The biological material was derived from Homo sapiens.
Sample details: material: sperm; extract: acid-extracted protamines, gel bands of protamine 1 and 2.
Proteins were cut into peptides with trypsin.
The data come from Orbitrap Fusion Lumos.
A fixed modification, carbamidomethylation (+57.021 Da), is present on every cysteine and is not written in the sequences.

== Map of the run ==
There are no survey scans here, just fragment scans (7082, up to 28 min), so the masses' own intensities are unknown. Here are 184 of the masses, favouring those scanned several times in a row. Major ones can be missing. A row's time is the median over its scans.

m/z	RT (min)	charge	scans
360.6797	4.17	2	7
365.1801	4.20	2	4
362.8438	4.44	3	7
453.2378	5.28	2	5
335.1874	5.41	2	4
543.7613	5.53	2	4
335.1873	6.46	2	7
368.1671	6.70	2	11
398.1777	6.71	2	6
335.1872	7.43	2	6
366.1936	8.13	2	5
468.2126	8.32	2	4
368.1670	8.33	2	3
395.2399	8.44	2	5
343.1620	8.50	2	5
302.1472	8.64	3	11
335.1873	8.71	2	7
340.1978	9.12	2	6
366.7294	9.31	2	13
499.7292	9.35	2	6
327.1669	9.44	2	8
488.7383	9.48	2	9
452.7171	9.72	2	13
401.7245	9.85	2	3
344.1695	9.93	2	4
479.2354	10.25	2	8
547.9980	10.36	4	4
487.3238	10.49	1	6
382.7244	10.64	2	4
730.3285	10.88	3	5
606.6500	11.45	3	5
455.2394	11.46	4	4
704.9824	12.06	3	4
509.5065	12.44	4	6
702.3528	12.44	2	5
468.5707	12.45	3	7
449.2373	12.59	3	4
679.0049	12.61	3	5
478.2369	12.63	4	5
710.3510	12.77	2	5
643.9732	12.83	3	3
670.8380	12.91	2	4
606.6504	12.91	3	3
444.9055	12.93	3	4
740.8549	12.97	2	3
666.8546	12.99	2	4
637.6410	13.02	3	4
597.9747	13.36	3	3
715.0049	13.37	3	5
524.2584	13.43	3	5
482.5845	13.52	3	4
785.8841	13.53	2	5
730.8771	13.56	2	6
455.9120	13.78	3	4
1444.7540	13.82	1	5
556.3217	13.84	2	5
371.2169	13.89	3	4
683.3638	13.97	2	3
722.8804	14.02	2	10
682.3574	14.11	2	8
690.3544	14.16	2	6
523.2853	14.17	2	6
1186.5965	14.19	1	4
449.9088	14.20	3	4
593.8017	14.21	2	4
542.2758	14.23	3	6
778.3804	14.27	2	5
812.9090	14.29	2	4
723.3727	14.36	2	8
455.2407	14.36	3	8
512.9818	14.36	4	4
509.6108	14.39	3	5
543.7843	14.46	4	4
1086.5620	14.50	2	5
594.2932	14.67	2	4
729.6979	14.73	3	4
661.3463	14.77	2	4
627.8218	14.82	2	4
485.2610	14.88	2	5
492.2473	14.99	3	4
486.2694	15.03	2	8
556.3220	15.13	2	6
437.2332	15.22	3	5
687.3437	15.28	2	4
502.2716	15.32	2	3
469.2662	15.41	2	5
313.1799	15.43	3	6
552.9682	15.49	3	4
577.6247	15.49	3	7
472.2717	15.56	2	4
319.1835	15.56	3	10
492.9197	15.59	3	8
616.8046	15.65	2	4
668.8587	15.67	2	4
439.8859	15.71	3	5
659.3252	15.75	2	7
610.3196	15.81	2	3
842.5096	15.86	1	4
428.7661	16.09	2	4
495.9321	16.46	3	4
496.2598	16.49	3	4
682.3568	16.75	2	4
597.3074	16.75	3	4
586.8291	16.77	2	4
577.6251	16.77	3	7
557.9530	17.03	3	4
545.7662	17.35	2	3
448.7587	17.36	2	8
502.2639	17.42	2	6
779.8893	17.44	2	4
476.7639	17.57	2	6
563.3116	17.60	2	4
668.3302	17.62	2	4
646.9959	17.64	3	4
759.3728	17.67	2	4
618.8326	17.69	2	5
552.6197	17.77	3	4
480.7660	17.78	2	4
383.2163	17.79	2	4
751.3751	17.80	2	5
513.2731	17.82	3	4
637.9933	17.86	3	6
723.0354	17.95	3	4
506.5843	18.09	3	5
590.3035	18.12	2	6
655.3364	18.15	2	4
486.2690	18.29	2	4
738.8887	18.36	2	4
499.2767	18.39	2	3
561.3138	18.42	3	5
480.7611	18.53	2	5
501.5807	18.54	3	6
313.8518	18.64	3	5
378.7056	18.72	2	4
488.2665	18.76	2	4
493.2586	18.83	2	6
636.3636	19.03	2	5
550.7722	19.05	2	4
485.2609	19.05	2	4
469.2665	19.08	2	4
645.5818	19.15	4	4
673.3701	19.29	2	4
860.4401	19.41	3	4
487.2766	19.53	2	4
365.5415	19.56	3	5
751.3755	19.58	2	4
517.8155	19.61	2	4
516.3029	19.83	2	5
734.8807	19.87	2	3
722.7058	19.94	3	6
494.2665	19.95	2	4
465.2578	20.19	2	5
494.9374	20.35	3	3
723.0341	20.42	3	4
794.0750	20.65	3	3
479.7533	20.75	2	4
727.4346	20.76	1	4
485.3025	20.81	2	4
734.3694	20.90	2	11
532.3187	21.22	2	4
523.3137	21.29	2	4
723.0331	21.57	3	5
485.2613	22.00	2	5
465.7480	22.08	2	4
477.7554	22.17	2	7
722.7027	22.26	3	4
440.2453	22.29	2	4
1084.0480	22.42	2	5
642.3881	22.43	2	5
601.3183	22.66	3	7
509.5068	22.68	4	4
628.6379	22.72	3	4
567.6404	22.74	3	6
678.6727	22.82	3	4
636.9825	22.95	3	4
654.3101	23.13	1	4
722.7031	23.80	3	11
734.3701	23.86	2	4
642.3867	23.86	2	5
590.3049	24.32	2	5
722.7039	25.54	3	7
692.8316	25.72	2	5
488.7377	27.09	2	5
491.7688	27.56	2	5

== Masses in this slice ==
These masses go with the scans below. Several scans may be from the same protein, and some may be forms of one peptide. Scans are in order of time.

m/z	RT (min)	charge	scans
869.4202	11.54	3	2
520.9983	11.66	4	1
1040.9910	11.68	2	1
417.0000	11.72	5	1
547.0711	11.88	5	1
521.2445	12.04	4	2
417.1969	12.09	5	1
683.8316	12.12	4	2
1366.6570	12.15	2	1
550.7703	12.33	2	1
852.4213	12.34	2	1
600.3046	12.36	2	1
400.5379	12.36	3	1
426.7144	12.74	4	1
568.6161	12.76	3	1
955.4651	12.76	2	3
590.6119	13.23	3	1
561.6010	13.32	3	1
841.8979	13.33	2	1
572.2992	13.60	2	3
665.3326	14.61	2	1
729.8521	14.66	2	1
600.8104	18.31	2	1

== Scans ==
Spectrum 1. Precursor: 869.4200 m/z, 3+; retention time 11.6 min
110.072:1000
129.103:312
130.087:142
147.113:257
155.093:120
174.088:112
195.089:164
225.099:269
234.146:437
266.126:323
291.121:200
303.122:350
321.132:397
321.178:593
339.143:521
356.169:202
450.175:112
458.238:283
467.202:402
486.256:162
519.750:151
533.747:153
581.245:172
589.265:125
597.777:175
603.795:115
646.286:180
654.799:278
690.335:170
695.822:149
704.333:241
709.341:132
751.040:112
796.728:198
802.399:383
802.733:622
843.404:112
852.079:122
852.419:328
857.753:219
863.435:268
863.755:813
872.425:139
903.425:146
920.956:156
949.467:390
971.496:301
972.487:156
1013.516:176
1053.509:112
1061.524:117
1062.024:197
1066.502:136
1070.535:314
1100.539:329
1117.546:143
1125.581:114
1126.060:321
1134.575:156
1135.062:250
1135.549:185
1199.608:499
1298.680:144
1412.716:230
Suggested sequence: NSHQNKGHYQNVVEVREEHSSK, probability 0.99
Source protein: Semenogelin-1 (SEMG1, P04279)
Fragment assignments: 110.072 Imm-H; 863.755 p-NH3+++; 802.733 y20+++ 13C; 321.178 y3; 339.143 b3; 1199.608 y10; 234.146 y2; 467.202 b4; 321.132 b3-H2O; 949.467 y16++; 802.399 y20+++; 1100.539 y9; 852.419 y14++; 266.126 HQ internal; 1126.060 y19-NH3++; 1070.535 y18++; 129.103 y1-H2O; 971.496 y8; 458.238 y4; 654.799 b11++; 225.099 b4-H2O++; 147.113 y1; 704.333 b12++; 1412.716 y12; 1062.024 y18-NH3++; 646.286 b11-NH3++; 1013.516 y17++; 597.777 b10++; 581.245 b5; 195.089 GH internal; 486.256 y8++; 920.956 y15++; 1134.575 y19++; 533.747 b9++; 695.822 b12-NH3++; 903.425 b8; 1298.680 y11; 130.087 y1-NH3; 872.425 y7; 709.341 b6; 589.265 b10-NH3++; 1061.524 y18-H2O++; 450.175 b4-NH3; 174.088 a2

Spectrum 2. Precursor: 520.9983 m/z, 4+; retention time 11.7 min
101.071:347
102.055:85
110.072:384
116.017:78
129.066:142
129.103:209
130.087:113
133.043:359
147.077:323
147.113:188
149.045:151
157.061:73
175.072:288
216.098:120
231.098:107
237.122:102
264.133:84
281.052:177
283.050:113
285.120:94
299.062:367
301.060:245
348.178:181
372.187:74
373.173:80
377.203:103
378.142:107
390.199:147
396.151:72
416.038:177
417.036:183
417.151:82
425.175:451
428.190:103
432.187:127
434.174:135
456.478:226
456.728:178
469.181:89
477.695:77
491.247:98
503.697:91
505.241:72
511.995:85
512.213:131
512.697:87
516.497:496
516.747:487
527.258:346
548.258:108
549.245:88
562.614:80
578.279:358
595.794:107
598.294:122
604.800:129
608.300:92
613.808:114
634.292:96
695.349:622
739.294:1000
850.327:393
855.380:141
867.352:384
Suggested sequence: EEHSSKVQTSLCPAHQDK, probability 0.90
Source protein: Semenogelin-1 (SEMG1, P04279)
Fragment assignments: 695.349 y6; 516.497 p-H2O++++; 516.747 p-NH3++++; 110.072 Imm-H; 133.043 Imm-C(cam); 101.071 Imm-Q; 527.258 y4; 456.478 y16++++; 129.103 y1-H2O; 147.113 y1; 348.178 y6++; 456.728 y16++++ 13C; 390.199 y3; 855.380 y7; 604.800 b11-H2O++; 598.294 y5; 613.808 b11++; 130.087 y1-NH3; 548.258 b10-H2O++; 231.098 a2; 378.142 b3-H2O; 428.190 y7++; 634.292 y11-NH3++; 608.300 y16+++; 549.245 PAHQD internal; 102.055 a1; 264.133 y4++; 373.173 y3-NH3; 562.614 y15+++; 372.187 y3-H2O; 396.151 b3

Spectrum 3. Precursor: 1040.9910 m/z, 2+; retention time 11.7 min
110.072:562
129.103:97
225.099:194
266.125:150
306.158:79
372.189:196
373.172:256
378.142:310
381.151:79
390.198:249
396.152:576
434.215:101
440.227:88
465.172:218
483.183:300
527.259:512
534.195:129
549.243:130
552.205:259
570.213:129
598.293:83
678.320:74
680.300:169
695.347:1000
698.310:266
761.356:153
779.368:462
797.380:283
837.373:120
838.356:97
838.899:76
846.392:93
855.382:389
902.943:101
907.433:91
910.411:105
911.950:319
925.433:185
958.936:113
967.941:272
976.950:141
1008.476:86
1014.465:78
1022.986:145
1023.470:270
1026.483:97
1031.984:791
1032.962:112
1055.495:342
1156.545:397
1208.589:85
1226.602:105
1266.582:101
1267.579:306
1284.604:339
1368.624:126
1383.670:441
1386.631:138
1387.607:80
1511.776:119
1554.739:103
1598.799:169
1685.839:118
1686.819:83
Same neutral mass as scan 2, at another charge and at about the same time. The peaks in common include that scan's b3, y3, y4, y5, y6 and y7.
Suggested sequence: EEHSSKVQTSLCPAHQDK, probability 0.99
Source protein: Semenogelin-1 (SEMG1, P04279)
Fragment assignments: 695.347 y6; 1031.984 p-H2O++; 396.152 b3; 110.072 Imm-H; 527.259 y4; 779.368 b7-H2O; 1383.670 y12; 1156.545 y10; 855.382 y7; 1055.495 y9; 1284.604 y11; 911.950 y16++; 378.142 b3-H2O; 1267.579 y11-NH3; 483.183 b4; 797.380 b7; 967.941 b17++; 698.310 b6; 552.205 b5-H2O; 373.172 y3-NH3; 390.198 y3; 465.172 b4-H2O; 372.189 y3-H2O; 225.099 HS internal; 925.433 b8; 1598.799 y14; 680.300 b6-H2O; 266.125 HQ internal; 1386.631 b12; 549.243 PAHQD internal; 570.213 b5; 1368.624 b12-H2O; 837.373 y7-H2O; 1511.776 y13; 1685.839 y15; 958.936 b17-H2O++; 1226.602 b11; 1554.739 b14; 1266.582 y11-H2O; 902.943 y16-H2O++; 434.215 PAHQ internal; 129.103 y1-H2O; 1026.483 b9; 838.356 y7-NH3; 846.392 b15++; 907.433 b8-H2O; 440.227 HSSK internal; 1008.476 b9-H2O; 1208.589 b11-H2O; 598.293 y5; 381.151 HQD internal; 306.158 PAH internal; 678.320 y6-NH3

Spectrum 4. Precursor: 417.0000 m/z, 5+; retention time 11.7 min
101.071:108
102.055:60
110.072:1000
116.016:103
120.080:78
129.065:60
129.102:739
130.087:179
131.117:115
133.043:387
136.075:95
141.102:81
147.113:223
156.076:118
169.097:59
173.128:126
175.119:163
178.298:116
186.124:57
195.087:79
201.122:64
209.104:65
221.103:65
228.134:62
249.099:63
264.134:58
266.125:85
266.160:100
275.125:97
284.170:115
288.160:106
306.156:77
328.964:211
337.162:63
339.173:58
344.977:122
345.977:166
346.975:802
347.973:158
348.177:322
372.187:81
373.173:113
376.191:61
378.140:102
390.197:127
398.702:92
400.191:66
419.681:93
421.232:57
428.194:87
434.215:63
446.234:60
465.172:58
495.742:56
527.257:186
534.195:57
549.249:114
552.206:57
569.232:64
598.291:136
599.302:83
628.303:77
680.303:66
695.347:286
The same neutral mass as scan 2, at another charge and at about the same time. The peaks in common include scan 2's y1, y3, y4, y4++, y5, y6, y6++ and y7++.
Suggested sequence: EEHSSKVQTSLCPAHQDK, probability 0.90
Source protein: Semenogelin-1 (SEMG1, P04279)
Fragment assignments: 110.072 Imm-H; 129.102 y1-H2O; 133.043 Imm-C(cam); 348.177 y6++; 695.347 y6; 147.113 y1; 527.257 y4; 130.087 y1-NH3; 598.291 y5; 390.197 y3; 373.173 y3-NH3; 101.071 Imm-Q; 378.140 b3-H2O; 419.681 y7-NH3++; 428.194 y7++; 372.187 y3-H2O; 306.156 PAH internal; 680.303 b6-H2O; 337.162 AHQ internal; 434.215 PAHQ internal; 102.055 a1; 339.173 y6-H2O++; 264.134 y4++; 465.172 b4-H2O; 552.206 b5-H2O

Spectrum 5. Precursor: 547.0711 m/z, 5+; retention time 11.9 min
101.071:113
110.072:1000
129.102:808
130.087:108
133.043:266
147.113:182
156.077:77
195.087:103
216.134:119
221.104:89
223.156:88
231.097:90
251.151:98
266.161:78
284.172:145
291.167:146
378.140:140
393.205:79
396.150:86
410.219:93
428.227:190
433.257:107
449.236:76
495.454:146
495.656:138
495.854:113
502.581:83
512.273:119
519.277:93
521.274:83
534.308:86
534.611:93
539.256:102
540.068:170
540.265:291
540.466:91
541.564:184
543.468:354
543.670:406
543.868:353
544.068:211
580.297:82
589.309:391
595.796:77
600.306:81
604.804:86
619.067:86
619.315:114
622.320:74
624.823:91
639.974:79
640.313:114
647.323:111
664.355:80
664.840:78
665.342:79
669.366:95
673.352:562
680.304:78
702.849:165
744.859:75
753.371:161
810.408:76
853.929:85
Against scan 2, this peptide measures about 650.36 Da heavier. The peaks in common include scan 2's b3 and y1. Moved by the same mass, divided by the ion's charge: scan 2's y4++ to 589.309 (y10++ here), y6++ to 673.352 (y12++ here), y7++ to 753.371 (y13++ here).
Suggested sequence: EEHSSKVQTSLCPAHQDKLQHGSK, probability 0.90
Source protein: Semenogelin-1 (SEMG1, P04279)
Fragment assignments: 110.072 Imm-H; 129.102 y1-H2O; 673.352 y12++; 543.670 p-NH3^5; 589.309 y10++; 543.468 p-H2O^5; 543.868 p-NH3^5 13C; 133.043 Imm-C(cam); 544.068 p-NH3^5 13C2; 428.227 y4; 147.113 y1; 753.371 y13++; 291.167 y3; 495.454 y22^5; 378.140 b3-H2O; 495.656 y22^5 13C; 512.273 y9-NH3++; 216.134 y2-H2O; 101.071 Imm-Q; 495.854 y22^5 13C2; 130.087 y1-NH3; 195.087 HG internal; 539.256 y5-NH3; 669.366 y6; 410.219 y4-H2O; 624.823 y11++; 231.097 a2; 396.150 b3; 604.804 b11-H2O++; 502.581 y13+++; 580.297 y10-H2O++; 664.355 y12-H2O++; 393.205 y10+++; 665.342 y12-NH3++ 13C; 680.304 b6-H2O; 664.840 y12-NH3++; 449.236 y12+++; 744.859 y13-NH3++

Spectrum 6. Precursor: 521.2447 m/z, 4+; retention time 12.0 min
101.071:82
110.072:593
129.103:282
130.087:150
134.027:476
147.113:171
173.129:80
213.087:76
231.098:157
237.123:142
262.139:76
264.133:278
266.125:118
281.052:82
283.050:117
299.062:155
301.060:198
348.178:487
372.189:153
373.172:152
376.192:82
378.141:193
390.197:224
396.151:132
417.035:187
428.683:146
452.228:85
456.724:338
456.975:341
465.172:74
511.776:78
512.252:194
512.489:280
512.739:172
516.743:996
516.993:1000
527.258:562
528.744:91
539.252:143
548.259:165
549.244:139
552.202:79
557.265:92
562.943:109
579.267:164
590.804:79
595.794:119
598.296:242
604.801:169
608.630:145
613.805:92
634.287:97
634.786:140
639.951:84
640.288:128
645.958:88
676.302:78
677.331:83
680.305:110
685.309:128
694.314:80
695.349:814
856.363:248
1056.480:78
Suggested sequence: unknown

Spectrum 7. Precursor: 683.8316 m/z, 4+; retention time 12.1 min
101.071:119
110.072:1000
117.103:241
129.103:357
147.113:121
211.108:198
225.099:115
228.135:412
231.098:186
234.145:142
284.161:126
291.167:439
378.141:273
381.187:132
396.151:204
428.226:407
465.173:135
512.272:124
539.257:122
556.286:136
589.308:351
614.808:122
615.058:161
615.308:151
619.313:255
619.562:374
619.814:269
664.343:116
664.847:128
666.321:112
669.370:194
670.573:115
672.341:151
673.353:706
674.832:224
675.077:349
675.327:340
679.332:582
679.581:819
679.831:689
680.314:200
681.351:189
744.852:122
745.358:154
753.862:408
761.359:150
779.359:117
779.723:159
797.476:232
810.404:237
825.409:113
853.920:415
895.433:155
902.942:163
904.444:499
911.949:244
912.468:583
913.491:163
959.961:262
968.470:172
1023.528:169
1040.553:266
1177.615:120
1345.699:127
Suggested sequence: not identified

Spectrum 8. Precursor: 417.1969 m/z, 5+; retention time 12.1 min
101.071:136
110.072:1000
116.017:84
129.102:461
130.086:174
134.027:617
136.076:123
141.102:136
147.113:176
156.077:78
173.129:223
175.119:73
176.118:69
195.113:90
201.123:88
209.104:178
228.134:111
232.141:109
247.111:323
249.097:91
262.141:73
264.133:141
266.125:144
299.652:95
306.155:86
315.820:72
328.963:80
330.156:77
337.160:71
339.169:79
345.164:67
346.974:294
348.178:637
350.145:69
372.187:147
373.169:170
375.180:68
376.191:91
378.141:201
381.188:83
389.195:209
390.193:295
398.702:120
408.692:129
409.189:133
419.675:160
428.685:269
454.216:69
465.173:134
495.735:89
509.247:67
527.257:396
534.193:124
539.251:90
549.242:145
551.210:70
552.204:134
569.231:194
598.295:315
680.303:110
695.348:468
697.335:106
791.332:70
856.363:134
Against scan 3, the neutral mass is about 0.98 Da heavier. Shared peaks include that scan's y4, y5 and y6.
Suggested sequence: EEHSSKVQ[Deamidated]TSLCPAHQDK, probability 0.90
Source protein: Semenogelin-1 (SEMG1, P04279)
Fragment assignments: 110.072 Imm-H; 348.178 y6++; 695.348 y6; 129.102 y1-H2O; 527.257 y4; 598.295 y5; 173.129 SL-CO internal; 378.141 b3-H2O; 209.104 AH internal; 147.113 y1; 130.086 y1-NH3; 373.169 y3-NH3; 372.187 y3-H2O; 549.242 b10-NH3++; 266.125 HQ internal; 264.133 y4++; 101.071 Imm-Q; 465.173 b4-H2O; 552.204 b5-H2O; 680.303 b6-H2O; 299.652 y5++; 201.123 SL internal; 306.155 PAH internal; 339.169 y6-H2O++; 262.141 y2; 337.160 AHQ internal; 509.247 y4-H2O

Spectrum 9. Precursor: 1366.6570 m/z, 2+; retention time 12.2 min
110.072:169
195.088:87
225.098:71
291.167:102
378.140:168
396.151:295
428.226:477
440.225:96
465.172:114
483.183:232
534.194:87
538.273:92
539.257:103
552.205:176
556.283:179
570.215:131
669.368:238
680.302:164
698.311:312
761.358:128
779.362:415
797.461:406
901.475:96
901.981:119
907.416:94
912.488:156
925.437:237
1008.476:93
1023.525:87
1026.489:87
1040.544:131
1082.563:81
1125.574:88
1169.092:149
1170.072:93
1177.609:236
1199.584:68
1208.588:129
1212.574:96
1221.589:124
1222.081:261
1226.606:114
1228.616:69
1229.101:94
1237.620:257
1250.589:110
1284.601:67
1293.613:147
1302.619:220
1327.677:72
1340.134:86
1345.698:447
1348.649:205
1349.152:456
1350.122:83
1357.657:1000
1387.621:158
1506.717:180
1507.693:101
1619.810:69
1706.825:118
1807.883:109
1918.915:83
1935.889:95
Suggested sequence: not identified

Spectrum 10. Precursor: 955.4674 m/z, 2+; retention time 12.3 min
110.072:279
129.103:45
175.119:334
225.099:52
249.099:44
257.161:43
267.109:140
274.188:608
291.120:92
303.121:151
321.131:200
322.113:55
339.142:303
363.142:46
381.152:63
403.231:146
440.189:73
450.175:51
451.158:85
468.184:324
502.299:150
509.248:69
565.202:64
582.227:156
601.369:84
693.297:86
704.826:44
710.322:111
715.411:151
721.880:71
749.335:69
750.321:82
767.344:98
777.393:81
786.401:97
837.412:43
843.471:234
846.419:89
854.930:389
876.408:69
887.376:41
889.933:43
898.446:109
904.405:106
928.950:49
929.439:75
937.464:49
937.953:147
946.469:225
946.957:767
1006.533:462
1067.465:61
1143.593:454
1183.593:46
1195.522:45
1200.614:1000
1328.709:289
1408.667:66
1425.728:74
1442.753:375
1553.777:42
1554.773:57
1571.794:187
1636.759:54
Suggested sequence: NSHQ[Deamidated]NKGHYQNVVEVR, probability 0.99
Source protein: Semenogelin-1 (SEMG1, P04279)
Fragment assignments: 1200.614 y10; 946.957 p-NH3++; 274.188 y2; 1006.533 y8; 1143.593 y9; 854.930 y14++; 1442.753 y12; 175.119 y1; 468.184 b4; 339.142 b3; 1328.709 y11; 110.072 Imm-H; 843.471 y7; 946.469 p-H2O++; 321.131 b3-H2O; 1571.794 y13; 582.227 b5; 715.411 y6; 502.299 y4; 403.231 y3; 267.109 HQ[Deamidated] internal; 710.322 b6; 898.446 y15++; 904.405 b8; 767.344 b7; 786.401 y13++; 846.419 y14-NH3++; 693.297 b6-NH3; 451.158 b4-NH3; 601.369 y5; 750.321 b7-NH3; 777.393 y13-H2O++; 1425.728 y12-NH3; 440.189 a4; 721.880 y12++; 509.248 HQ[Deamidated]NK internal; 749.335 b7-H2O; 876.408 a8; 565.202 b5-NH3; 381.152 HQ[Deamidated]N internal; 1067.465 b9; 1554.773 y13-NH3; 322.113 b3-NH3; 1636.759 b14; 225.099 SH internal; 450.175 b4-H2O; 1183.593 y10-NH3; 1195.522 b10; 704.826 b12++; 257.161 y2-NH3; 889.933 y15-NH3++; 1553.777 y13-H2O; 887.376 b8-NH3

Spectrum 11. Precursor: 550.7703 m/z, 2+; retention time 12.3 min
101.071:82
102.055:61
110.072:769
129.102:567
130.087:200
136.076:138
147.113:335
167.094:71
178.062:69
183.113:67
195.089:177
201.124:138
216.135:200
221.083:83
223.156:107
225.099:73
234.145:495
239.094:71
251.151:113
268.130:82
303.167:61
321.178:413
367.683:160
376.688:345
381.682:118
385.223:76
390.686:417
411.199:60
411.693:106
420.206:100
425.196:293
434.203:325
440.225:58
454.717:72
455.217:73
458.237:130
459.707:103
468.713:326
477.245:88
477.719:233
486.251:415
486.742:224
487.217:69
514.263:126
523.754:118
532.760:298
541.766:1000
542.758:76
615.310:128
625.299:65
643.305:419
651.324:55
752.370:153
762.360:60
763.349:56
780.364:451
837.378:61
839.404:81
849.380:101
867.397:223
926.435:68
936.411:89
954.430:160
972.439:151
Compared with scan 1, the neutral mass is about 1505.71 Da lighter. Recurring here: that scan's y1, y2, y3, y4 and y8++.
Suggested sequence: EVREEHSSK, probability 0.99
Source protein: Semenogelin-1 (SEMG1, P04279)
Fragment assignments: 541.766 p-H2O++; 110.072 Imm-H; 129.102 y1-H2O; 234.145 y2; 780.364 b6; 643.305 b5; 390.686 b6++; 486.251 y8++; 321.178 y3; 147.113 y1; 468.713 b8-H2O++; 434.203 b7++; 425.196 b7-H2O++; 477.719 b8++; 867.397 b7; 130.087 y1-NH3; 216.135 y2-H2O; 954.430 b8; 752.370 a6; 201.124 a2; 458.237 y4; 615.310 a5; 514.263 b4; 381.682 b6-H2O++; 849.380 b7-H2O; 936.411 b8-H2O; 477.245 y8-H2O++; 839.404 a7; 385.223 b3; 225.099 HS internal; 926.435 a8; 625.299 b5-H2O; 303.167 y3-H2O; 102.055 a1; 762.360 b6-H2O; 440.225 y4-H2O

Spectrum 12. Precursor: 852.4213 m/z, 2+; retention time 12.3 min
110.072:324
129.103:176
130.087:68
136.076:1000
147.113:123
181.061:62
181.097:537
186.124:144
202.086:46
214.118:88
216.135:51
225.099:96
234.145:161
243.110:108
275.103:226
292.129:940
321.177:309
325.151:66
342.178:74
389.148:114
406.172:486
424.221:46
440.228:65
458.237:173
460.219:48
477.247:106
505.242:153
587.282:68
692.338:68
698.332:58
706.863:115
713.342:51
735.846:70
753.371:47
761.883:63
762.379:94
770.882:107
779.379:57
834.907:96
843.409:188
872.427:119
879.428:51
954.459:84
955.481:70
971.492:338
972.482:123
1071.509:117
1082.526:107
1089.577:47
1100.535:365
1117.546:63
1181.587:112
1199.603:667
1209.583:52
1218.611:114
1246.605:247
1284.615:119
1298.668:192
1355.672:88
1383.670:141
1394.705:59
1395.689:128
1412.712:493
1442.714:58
Relative to scan 11, this peptide measures about 603.30 Da heavier. Recurring here: that scan's y1, y2, y3 and y4. Shifted by that mass, divided by the ion's charge: scan 11's b5 to 1246.605 (b10 here), b6 to 1383.670 (b11 here), b6++ to 692.338 (b11++ here), b7++ to 735.846 (b12++ here).
Suggested sequence: YQNVVEVREEHSSK, probability 0.99
Source protein: Semenogelin-1 (SEMG1, P04279)
Fragment assignments: 136.076 Imm-Y; 292.129 b2; 1199.603 y10; 1412.712 y12; 406.172 b3; 1100.535 y9; 971.492 y8; 110.072 Imm-H; 321.177 y3; 1246.605 b10; 275.103 b2-NH3; 1298.668 y11; 843.409 p-H2O++; 129.103 y1-H2O; 458.237 y4; 234.145 y2; 505.242 b4; 186.124 NV-CO internal; 1383.670 b11; 1395.689 y12-NH3; 147.113 y1; 872.427 y7; 706.863 y12++; 389.148 b3-NH3; 1218.611 a10; 1181.587 y10-H2O; 243.110 QN internal; 770.882 y13++; 1082.526 y9-H2O; 477.247 y8-H2O++; 225.099 HS internal; 762.379 y13-NH3++; 1355.672 a11; 214.118 NV internal; 954.459 y8-NH3; 342.178 QNV internal; 735.846 b12++; 587.282 y5; 130.087 y1-NH3; 692.338 b11++; 440.228 y4-H2O; 761.883 y13-H2O++; 1394.705 y12-H2O; 216.135 y2-H2O

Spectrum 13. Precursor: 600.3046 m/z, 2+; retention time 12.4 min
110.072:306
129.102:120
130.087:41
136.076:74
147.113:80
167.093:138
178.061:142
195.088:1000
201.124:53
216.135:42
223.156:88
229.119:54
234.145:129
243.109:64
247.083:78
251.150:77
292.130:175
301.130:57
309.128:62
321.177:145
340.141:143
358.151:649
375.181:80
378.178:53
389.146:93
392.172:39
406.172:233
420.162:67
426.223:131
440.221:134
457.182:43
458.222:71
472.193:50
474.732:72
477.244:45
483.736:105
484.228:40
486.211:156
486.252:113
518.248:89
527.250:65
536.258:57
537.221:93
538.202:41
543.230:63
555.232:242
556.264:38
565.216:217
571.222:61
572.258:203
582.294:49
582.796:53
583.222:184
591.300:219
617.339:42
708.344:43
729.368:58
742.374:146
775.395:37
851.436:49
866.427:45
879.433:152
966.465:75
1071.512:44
Compared with scan 11, this peptide measures about 99.07 Da heavier. Recurring here: that scan's y1, y2, y3 and y8++. Shifted by that mass, divided by the ion's charge: that scan's b5 to 742.374 (b6 here), b6 to 879.433 (b7 here), b6++ to 440.221 (b7++ here), b7 to 966.465 (b8 here), b7++ to 483.736 (b8++ here).
Suggested sequence: VEVREEHSSK, probability 0.98
Source protein: Semenogelin-1 (SEMG1, P04279)
Fragment assignments: 110.072 Imm-H; 591.300 p-H2O++; 879.433 b7; 742.374 b6; 321.177 y3; 440.221 b7++; 234.145 y2; 129.102 y1-H2O; 486.252 y8++; 483.736 b8++; 518.248 b9-H2O++; 147.113 y1; 966.465 b8; 474.732 b8-H2O++; 527.250 b9++; 229.119 b2; 201.124 a2; 851.436 a7; 477.244 y8-H2O++; 216.135 y2-H2O; 130.087 y1-NH3

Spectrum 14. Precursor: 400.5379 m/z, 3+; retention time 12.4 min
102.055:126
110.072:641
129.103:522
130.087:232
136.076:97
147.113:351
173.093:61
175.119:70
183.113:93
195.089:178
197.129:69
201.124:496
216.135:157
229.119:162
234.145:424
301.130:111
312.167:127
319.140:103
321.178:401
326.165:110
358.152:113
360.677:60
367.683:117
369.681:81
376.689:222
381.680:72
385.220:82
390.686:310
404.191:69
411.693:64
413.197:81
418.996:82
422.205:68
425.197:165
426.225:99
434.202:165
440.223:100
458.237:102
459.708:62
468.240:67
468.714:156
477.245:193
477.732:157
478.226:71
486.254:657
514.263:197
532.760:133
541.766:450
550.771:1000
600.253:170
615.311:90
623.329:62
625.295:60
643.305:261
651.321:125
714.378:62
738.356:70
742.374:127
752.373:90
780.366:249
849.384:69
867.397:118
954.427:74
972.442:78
Same neutral mass as scan 13, at another charge and at about the same time. Shared peaks include scan 13's b2, b6, b7++, y1, y2, y3 and y8++.
Suggested sequence: VEVREEHSSK, probability 0.99
Source protein: Semenogelin-1 (SEMG1, P04279)
Fragment assignments: 550.771 y9++; 486.254 y8++; 110.072 Imm-H; 129.103 y1-H2O; 201.124 a2; 541.766 y9-H2O++; 234.145 y2; 321.178 y3; 147.113 y1; 130.087 y1-NH3; 514.263 EVRE internal; 477.245 y8-H2O++; 229.119 b2; 477.732 y8-NH3++; 216.135 y2-H2O; 742.374 b6; 102.055 Imm-E; 458.237 y4; 440.223 b7++; 385.220 EVR internal; 714.378 a6

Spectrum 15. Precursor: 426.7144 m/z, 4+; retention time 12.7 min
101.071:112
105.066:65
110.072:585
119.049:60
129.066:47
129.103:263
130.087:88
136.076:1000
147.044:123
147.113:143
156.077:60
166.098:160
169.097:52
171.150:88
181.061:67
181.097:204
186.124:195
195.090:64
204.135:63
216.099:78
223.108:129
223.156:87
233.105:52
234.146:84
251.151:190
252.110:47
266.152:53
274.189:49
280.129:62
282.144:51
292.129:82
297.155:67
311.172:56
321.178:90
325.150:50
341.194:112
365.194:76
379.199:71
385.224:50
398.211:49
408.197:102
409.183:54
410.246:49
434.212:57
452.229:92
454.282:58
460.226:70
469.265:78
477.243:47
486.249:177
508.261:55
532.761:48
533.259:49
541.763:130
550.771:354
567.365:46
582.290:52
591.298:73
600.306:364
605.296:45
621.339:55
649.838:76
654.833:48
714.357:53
The same neutral mass as scan 12, at another charge and at about the same time. Recurring here: scan 12's b2, y1, y2 and y3.
Suggested sequence: YQNVVEVREEHSSK, probability 0.99
Source protein: Semenogelin-1 (SEMG1, P04279)
Fragment assignments: 136.076 Imm-Y; 110.072 Imm-H; 600.306 y10++; 550.771 y9++; 129.103 y1-H2O; 486.249 y8++; 147.113 y1; 541.763 y9-H2O++; 101.071 Imm-Q; 321.178 y3; 130.087 y1-NH3; 234.146 y2; 292.129 b2; 649.838 y11++; 591.298 y10-H2O++; 477.243 y8-H2O++

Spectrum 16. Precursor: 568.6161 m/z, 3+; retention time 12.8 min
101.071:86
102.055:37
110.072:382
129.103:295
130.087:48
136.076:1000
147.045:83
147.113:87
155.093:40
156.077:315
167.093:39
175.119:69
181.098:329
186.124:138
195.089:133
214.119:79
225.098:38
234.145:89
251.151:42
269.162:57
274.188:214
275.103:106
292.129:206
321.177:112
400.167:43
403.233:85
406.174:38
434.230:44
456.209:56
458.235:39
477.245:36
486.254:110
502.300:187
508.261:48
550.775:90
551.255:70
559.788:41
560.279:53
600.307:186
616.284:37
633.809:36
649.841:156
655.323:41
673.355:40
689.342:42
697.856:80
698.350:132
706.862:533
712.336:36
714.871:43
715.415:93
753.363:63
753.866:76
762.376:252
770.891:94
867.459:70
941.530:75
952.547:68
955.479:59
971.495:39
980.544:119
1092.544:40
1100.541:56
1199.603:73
Same neutral mass as scan 12, at another charge and at about the same time. The peaks in common include scan 12's y2, y3, y4, y8, y9, y10, y12++ and y13++.
Suggested sequence: YQNVVEVREEHSSK, probability 0.99
Source protein: Semenogelin-1 (SEMG1, P04279)
Fragment assignments: 136.076 Imm-Y; 706.862 y12++; 110.072 Imm-H; 129.103 y1-H2O; 762.376 y13-NH3++; 292.129 b2; 600.307 y10++; 649.841 y11++; 186.124 NV-CO internal; 698.350 y12-NH3++; 321.177 y3; 486.254 y8++; 275.103 b2-NH3; 770.891 y13++; 550.775 y9++; 234.145 y2; 147.113 y1; 101.071 Imm-Q; 697.856 y12-H2O++; 214.119 NV internal; 1199.603 y10; 1100.541 y9; 130.087 y1-NH3; 971.495 y8; 458.235 y4; 225.098 HS internal; 406.174 b3; 102.055 Imm-E; 477.245 y8-H2O++

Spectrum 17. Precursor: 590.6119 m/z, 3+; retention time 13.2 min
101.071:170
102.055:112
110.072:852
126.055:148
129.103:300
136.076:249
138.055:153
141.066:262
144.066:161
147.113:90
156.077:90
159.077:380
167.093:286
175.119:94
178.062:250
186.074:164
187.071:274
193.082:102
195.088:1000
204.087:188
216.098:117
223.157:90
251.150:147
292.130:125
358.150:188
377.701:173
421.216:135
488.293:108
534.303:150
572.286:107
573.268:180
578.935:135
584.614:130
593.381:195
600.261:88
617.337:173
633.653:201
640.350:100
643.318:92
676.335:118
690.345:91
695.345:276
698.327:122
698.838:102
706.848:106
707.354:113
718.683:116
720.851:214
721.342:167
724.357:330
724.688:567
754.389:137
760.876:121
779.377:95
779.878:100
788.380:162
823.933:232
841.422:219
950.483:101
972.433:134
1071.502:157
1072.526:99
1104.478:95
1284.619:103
Suggested sequence: GHYQNVVEVREEHSS, probability 0.99
Source protein: Semenogelin-1 (SEMG1, P04279)
Fragment assignments: 195.088 b2; 110.072 Imm-H; 167.093 a2; 136.076 Imm-Y; 720.851 b12++; 358.150 b3; 101.071 Imm-Q; 788.380 y13++; 1071.502 y9; 972.433 y8; 584.614 p-H2O+++; 698.327 y12-NH3++; 707.354 y12++ 13C; 102.055 Imm-E; 706.848 y12++; 1284.619 y11; 193.082 y2; 779.878 y13-H2O++ 13C; 779.377 y13-H2O++; 600.261 b5

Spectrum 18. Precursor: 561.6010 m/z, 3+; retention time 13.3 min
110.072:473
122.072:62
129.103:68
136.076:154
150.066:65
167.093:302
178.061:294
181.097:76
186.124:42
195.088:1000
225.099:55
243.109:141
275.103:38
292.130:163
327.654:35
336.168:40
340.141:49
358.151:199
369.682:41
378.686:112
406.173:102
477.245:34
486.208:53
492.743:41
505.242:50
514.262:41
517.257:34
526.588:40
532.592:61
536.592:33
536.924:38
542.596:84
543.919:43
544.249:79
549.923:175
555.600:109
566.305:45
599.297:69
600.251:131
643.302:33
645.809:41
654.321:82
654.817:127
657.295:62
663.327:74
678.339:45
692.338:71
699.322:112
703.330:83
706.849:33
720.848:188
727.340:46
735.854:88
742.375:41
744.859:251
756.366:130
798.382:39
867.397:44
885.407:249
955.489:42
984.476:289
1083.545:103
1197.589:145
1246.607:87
Relative to scan 17, this peptide measures about 87.03 Da lighter. Shared peaks include scan 17's b2, b3, b5 and b12++. Shifted by that mass, divided by the ion's charge: scan 17's y8 to 885.407 (y7 here), y9 to 984.476 (y8 here), y11 to 1197.589 (y10 here), y12++ to 663.327 (y11++ here), y13++ to 744.859 (y12++ here).
Suggested sequence: GHYQNVVEVREEHS, probability 0.99
Source protein: Semenogelin-1 (SEMG1, P04279)
Fragment assignments: 195.088 b2; 110.072 Imm-H; 167.093 a2; 984.476 y8; 744.859 y12++; 885.407 y7; 358.151 b3; 720.848 b12++; 292.130 YQ internal; 136.076 Imm-Y; 1197.589 y10; 243.109 y2; 600.251 b5; 756.366 y6; 654.817 y11-NH3++; 699.322 b6; 378.686 y6++; 555.600 p-H2O+++; 1083.545 y9; 406.173 YQN internal; 735.854 y12-H2O++; 542.596 y13+++; 654.321 y11-H2O++; 663.327 y11++; 599.297 y10++; 657.295 y5; 225.099 y2-H2O; 486.208 b4; 505.242 b9-NH3++; 340.141 b3-H2O; 867.397 y7-H2O; 369.682 y6-H2O++; 492.743 y8++; 514.262 EVRE internal

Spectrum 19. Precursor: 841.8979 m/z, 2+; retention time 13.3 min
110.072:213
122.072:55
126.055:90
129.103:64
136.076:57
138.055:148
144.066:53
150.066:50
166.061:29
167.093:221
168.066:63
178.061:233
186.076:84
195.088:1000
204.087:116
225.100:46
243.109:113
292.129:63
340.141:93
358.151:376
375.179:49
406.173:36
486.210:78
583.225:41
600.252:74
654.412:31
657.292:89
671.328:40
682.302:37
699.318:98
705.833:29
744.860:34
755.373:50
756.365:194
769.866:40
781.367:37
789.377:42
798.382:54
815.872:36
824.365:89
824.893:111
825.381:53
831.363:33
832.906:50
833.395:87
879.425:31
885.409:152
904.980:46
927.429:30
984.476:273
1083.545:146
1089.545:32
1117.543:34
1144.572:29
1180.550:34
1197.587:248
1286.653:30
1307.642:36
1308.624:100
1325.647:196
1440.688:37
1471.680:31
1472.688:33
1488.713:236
Same neutral mass as scan 18, at another charge and at about the same time. Recurring here: scan 18's y2, y5, y6, y7, y8, y9, y10 and y12++.
Suggested sequence: GHYQNVVEVREEHS, probability 0.99
Source protein: Semenogelin-1 (SEMG1, P04279)
Fragment assignments: 195.088 b2; 358.151 b3; 984.476 y8; 1197.587 y10; 1488.713 y12; 167.093 a2; 110.072 Imm-H; 1325.647 y11; 756.365 y6; 885.409 y7; 1083.545 y9; 243.109 y2; 1308.624 y11-NH3; 699.318 b6; 340.141 b3-H2O; 657.292 y5; 486.210 b4; 600.252 b5; 292.129 YQ internal; 136.076 Imm-Y; 225.100 y2-H2O; 789.377 b13++; 583.225 b5-NH3; 671.328 a6; 781.367 b7-NH3; 1440.688 b12; 1307.642 y11-H2O; 406.173 YQN internal; 1180.550 y10-NH3; 744.860 y12++; 1472.688 y12-NH3 13C; 1471.680 y12-NH3; 927.429 b8

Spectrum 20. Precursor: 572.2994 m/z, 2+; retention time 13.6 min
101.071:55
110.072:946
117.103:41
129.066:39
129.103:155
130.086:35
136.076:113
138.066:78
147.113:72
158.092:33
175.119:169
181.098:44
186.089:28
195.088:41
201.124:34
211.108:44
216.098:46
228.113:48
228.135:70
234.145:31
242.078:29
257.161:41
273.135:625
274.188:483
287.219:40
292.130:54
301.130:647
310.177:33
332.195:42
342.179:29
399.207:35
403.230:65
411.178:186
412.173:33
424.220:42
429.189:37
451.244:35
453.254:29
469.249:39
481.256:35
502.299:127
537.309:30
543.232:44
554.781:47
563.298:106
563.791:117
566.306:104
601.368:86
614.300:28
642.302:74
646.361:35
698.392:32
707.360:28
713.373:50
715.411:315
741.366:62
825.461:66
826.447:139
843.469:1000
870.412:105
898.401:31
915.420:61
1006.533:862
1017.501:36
Against scan 10, the neutral mass is about 766.34 Da lighter. The peaks in common include scan 10's y1, y2, y3, y4, y5, y6, y7 and y8. Shifted by that mass: that scan's b9 to 301.130 (b2 here), b10 to 429.189 (b3 here), b14 to 870.412 (b7 here).
Suggested sequence: HYQNVVEVR, probability 0.99
Source protein: Semenogelin-1 (SEMG1, P04279)
Fragment assignments: 843.469 y7; 110.072 Imm-H; 1006.533 y8; 301.130 b2; 273.135 a2; 274.188 y2; 715.411 y6; 411.178 b3-H2O; 175.119 y1; 826.447 y7-NH3; 502.299 y4; 563.791 p-NH3++; 136.076 Imm-Y; 563.298 p-H2O++; 870.412 b7; 601.368 y5; 642.302 b5; 825.461 y7-H2O; 403.230 y3; 741.366 b6; 101.071 Imm-Q; 292.130 YQ internal; 713.373 a6; 543.232 b4; 257.161 y2-NH3; 429.189 b3; 158.092 y1-NH3; 342.179 QNV internal

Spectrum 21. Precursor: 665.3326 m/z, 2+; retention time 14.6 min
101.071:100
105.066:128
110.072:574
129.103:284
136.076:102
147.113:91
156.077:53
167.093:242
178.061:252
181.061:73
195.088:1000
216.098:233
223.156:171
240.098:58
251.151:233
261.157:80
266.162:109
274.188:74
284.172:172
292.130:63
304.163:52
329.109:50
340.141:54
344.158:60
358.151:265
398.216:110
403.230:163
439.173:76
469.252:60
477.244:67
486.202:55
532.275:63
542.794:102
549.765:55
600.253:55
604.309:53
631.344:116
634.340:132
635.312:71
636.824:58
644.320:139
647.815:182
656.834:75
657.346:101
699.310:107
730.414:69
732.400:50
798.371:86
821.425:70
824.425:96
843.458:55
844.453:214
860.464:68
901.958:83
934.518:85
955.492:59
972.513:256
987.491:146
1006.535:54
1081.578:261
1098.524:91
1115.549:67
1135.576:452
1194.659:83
Relative to scan 18, the neutral mass is about 353.13 Da lighter. The peaks in common include scan 18's b2, b3 and b5. Shifted by that mass: scan 18's y5 to 304.163 (y2 here), y6 to 403.230 (y3 here), y7 to 532.275 (y4 here), y8 to 631.344 (y5 here), y9 to 730.414 (y6 here).
Suggested sequence: GHYQNVVEVRE, probability 0.99
Source protein: Semenogelin-1 (SEMG1, P04279)
Fragment assignments: 195.088 b2; 110.072 Imm-H; 1135.576 y9; 358.151 b3; 972.513 y8; 167.093 a2; 844.453 y7; 403.230 y3; 631.344 y5; 136.076 Imm-Y; 101.071 Imm-Q; 730.414 y6; 292.130 YQ internal; 532.275 y4; 955.492 y8-NH3; 636.824 y10++; 600.253 b5; 340.141 b3-H2O; 304.163 y2

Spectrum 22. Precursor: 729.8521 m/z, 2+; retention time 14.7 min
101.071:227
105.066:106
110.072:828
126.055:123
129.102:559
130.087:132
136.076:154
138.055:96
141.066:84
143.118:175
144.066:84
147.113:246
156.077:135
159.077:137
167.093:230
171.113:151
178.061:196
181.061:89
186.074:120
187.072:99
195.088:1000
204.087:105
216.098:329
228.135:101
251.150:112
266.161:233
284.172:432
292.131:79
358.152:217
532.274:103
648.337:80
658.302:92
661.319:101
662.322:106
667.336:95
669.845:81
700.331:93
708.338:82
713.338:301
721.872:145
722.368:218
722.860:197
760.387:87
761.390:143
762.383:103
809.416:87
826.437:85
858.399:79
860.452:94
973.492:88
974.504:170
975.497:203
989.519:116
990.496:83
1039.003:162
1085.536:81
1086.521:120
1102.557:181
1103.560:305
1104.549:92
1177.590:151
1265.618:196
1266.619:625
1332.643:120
Against scan 21, the neutral mass is about 129.04 Da heavier. Shared peaks include that scan's b2 and b3. Moved by the same mass: that scan's y3 to 532.274 (y4 here), y4 to 661.319 (y5 here), y5 to 760.387 (y6 here), y7 to 973.492 (y8 here).
Suggested sequence: GHYQNVVEVREE, probability 0.99
Source protein: Semenogelin-1 (SEMG1, P04279)
Fragment assignments: 195.088 b2; 110.072 Imm-H; 167.093 a2; 101.071 Imm-Q; 358.152 b3; 136.076 Imm-Y; 532.274 y4; 661.319 y5; 973.492 y8; 760.387 y6

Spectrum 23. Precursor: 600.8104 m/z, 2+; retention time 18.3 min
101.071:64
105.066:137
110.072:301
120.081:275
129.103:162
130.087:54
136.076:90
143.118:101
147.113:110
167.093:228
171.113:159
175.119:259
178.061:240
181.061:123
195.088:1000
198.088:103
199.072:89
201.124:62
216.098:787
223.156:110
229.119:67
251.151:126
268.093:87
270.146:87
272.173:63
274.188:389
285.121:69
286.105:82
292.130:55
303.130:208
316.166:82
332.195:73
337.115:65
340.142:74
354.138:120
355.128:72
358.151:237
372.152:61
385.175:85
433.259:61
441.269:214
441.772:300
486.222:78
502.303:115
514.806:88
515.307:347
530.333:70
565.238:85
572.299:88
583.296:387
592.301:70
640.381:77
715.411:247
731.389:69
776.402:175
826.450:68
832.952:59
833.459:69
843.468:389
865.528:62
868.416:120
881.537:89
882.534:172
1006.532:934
Compared with scan 20, this peptide measures about 57.02 Da heavier. The peaks in common include that scan's y1, y2, y4, y6, y7 and y8. Shifted by that mass: that scan's b2 to 358.151 (b3 here).
Suggested sequence: GHYQNVVEVR, probability 0.99
Source protein: Semenogelin-1 (SEMG1, P04279)
Fragment assignments: 195.088 b2; 1006.532 y8; 843.468 y7; 274.188 y2; 110.072 Imm-H; 175.119 y1; 715.411 y6; 358.151 b3; 167.093 a2; 502.303 y4; 136.076 Imm-Y; 572.299 y9++; 340.142 b3-H2O; 592.301 p-NH3++; 826.450 y7-NH3; 229.119 VE internal; 101.071 Imm-Q; 201.124 VE-CO internal; 292.130 YQ internal

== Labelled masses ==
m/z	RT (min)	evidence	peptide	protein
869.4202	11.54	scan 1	NSHQNKGHYQNVVEVREEHSSK	SEMG1
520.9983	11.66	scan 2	EEHSSKVQTSLCPAHQDK	SEMG1
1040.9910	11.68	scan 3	EEHSSKVQTSLCPAHQDK	SEMG1
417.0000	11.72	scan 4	EEHSSKVQTSLCPAHQDK	SEMG1
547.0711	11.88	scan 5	EEHSSKVQTSLCPAHQDKLQHGSK	SEMG1
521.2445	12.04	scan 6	not assigned	-
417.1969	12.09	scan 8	EEHSSKVQ[Deamidated]TSLCPAHQDK	SEMG1
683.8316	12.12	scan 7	not assigned	-
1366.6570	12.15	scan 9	not assigned	-
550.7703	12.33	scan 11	EVREEHSSK	SEMG1
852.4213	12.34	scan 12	YQNVVEVREEHSSK	SEMG1
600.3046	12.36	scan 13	VEVREEHSSK	SEMG1
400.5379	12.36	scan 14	VEVREEHSSK	SEMG1
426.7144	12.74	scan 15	YQNVVEVREEHSSK	SEMG1
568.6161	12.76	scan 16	YQNVVEVREEHSSK	SEMG1
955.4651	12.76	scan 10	NSHQ[Deamidated]NKGHYQNVVEVR	SEMG1
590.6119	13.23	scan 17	GHYQNVVEVREEHSS	SEMG1
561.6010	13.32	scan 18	GHYQNVVEVREEHS	SEMG1
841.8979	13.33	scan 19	GHYQNVVEVREEHS	SEMG1
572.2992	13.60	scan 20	HYQNVVEVR	SEMG1
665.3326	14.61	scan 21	GHYQNVVEVRE	SEMG1
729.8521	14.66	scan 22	GHYQNVVEVREE	SEMG1
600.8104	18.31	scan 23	GHYQNVVEVR	SEMG1

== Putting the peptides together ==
- Scans 1, 2, 3, 4, 5, 8, 10, 11, 12, 13, 14, 15, 16, 17, 18, 19, 20, 21, 22 and 23: 13 peptides of Semenogelin-1 (SEMG1, P04279). These scans cover residues 212-251 of its 462 residues.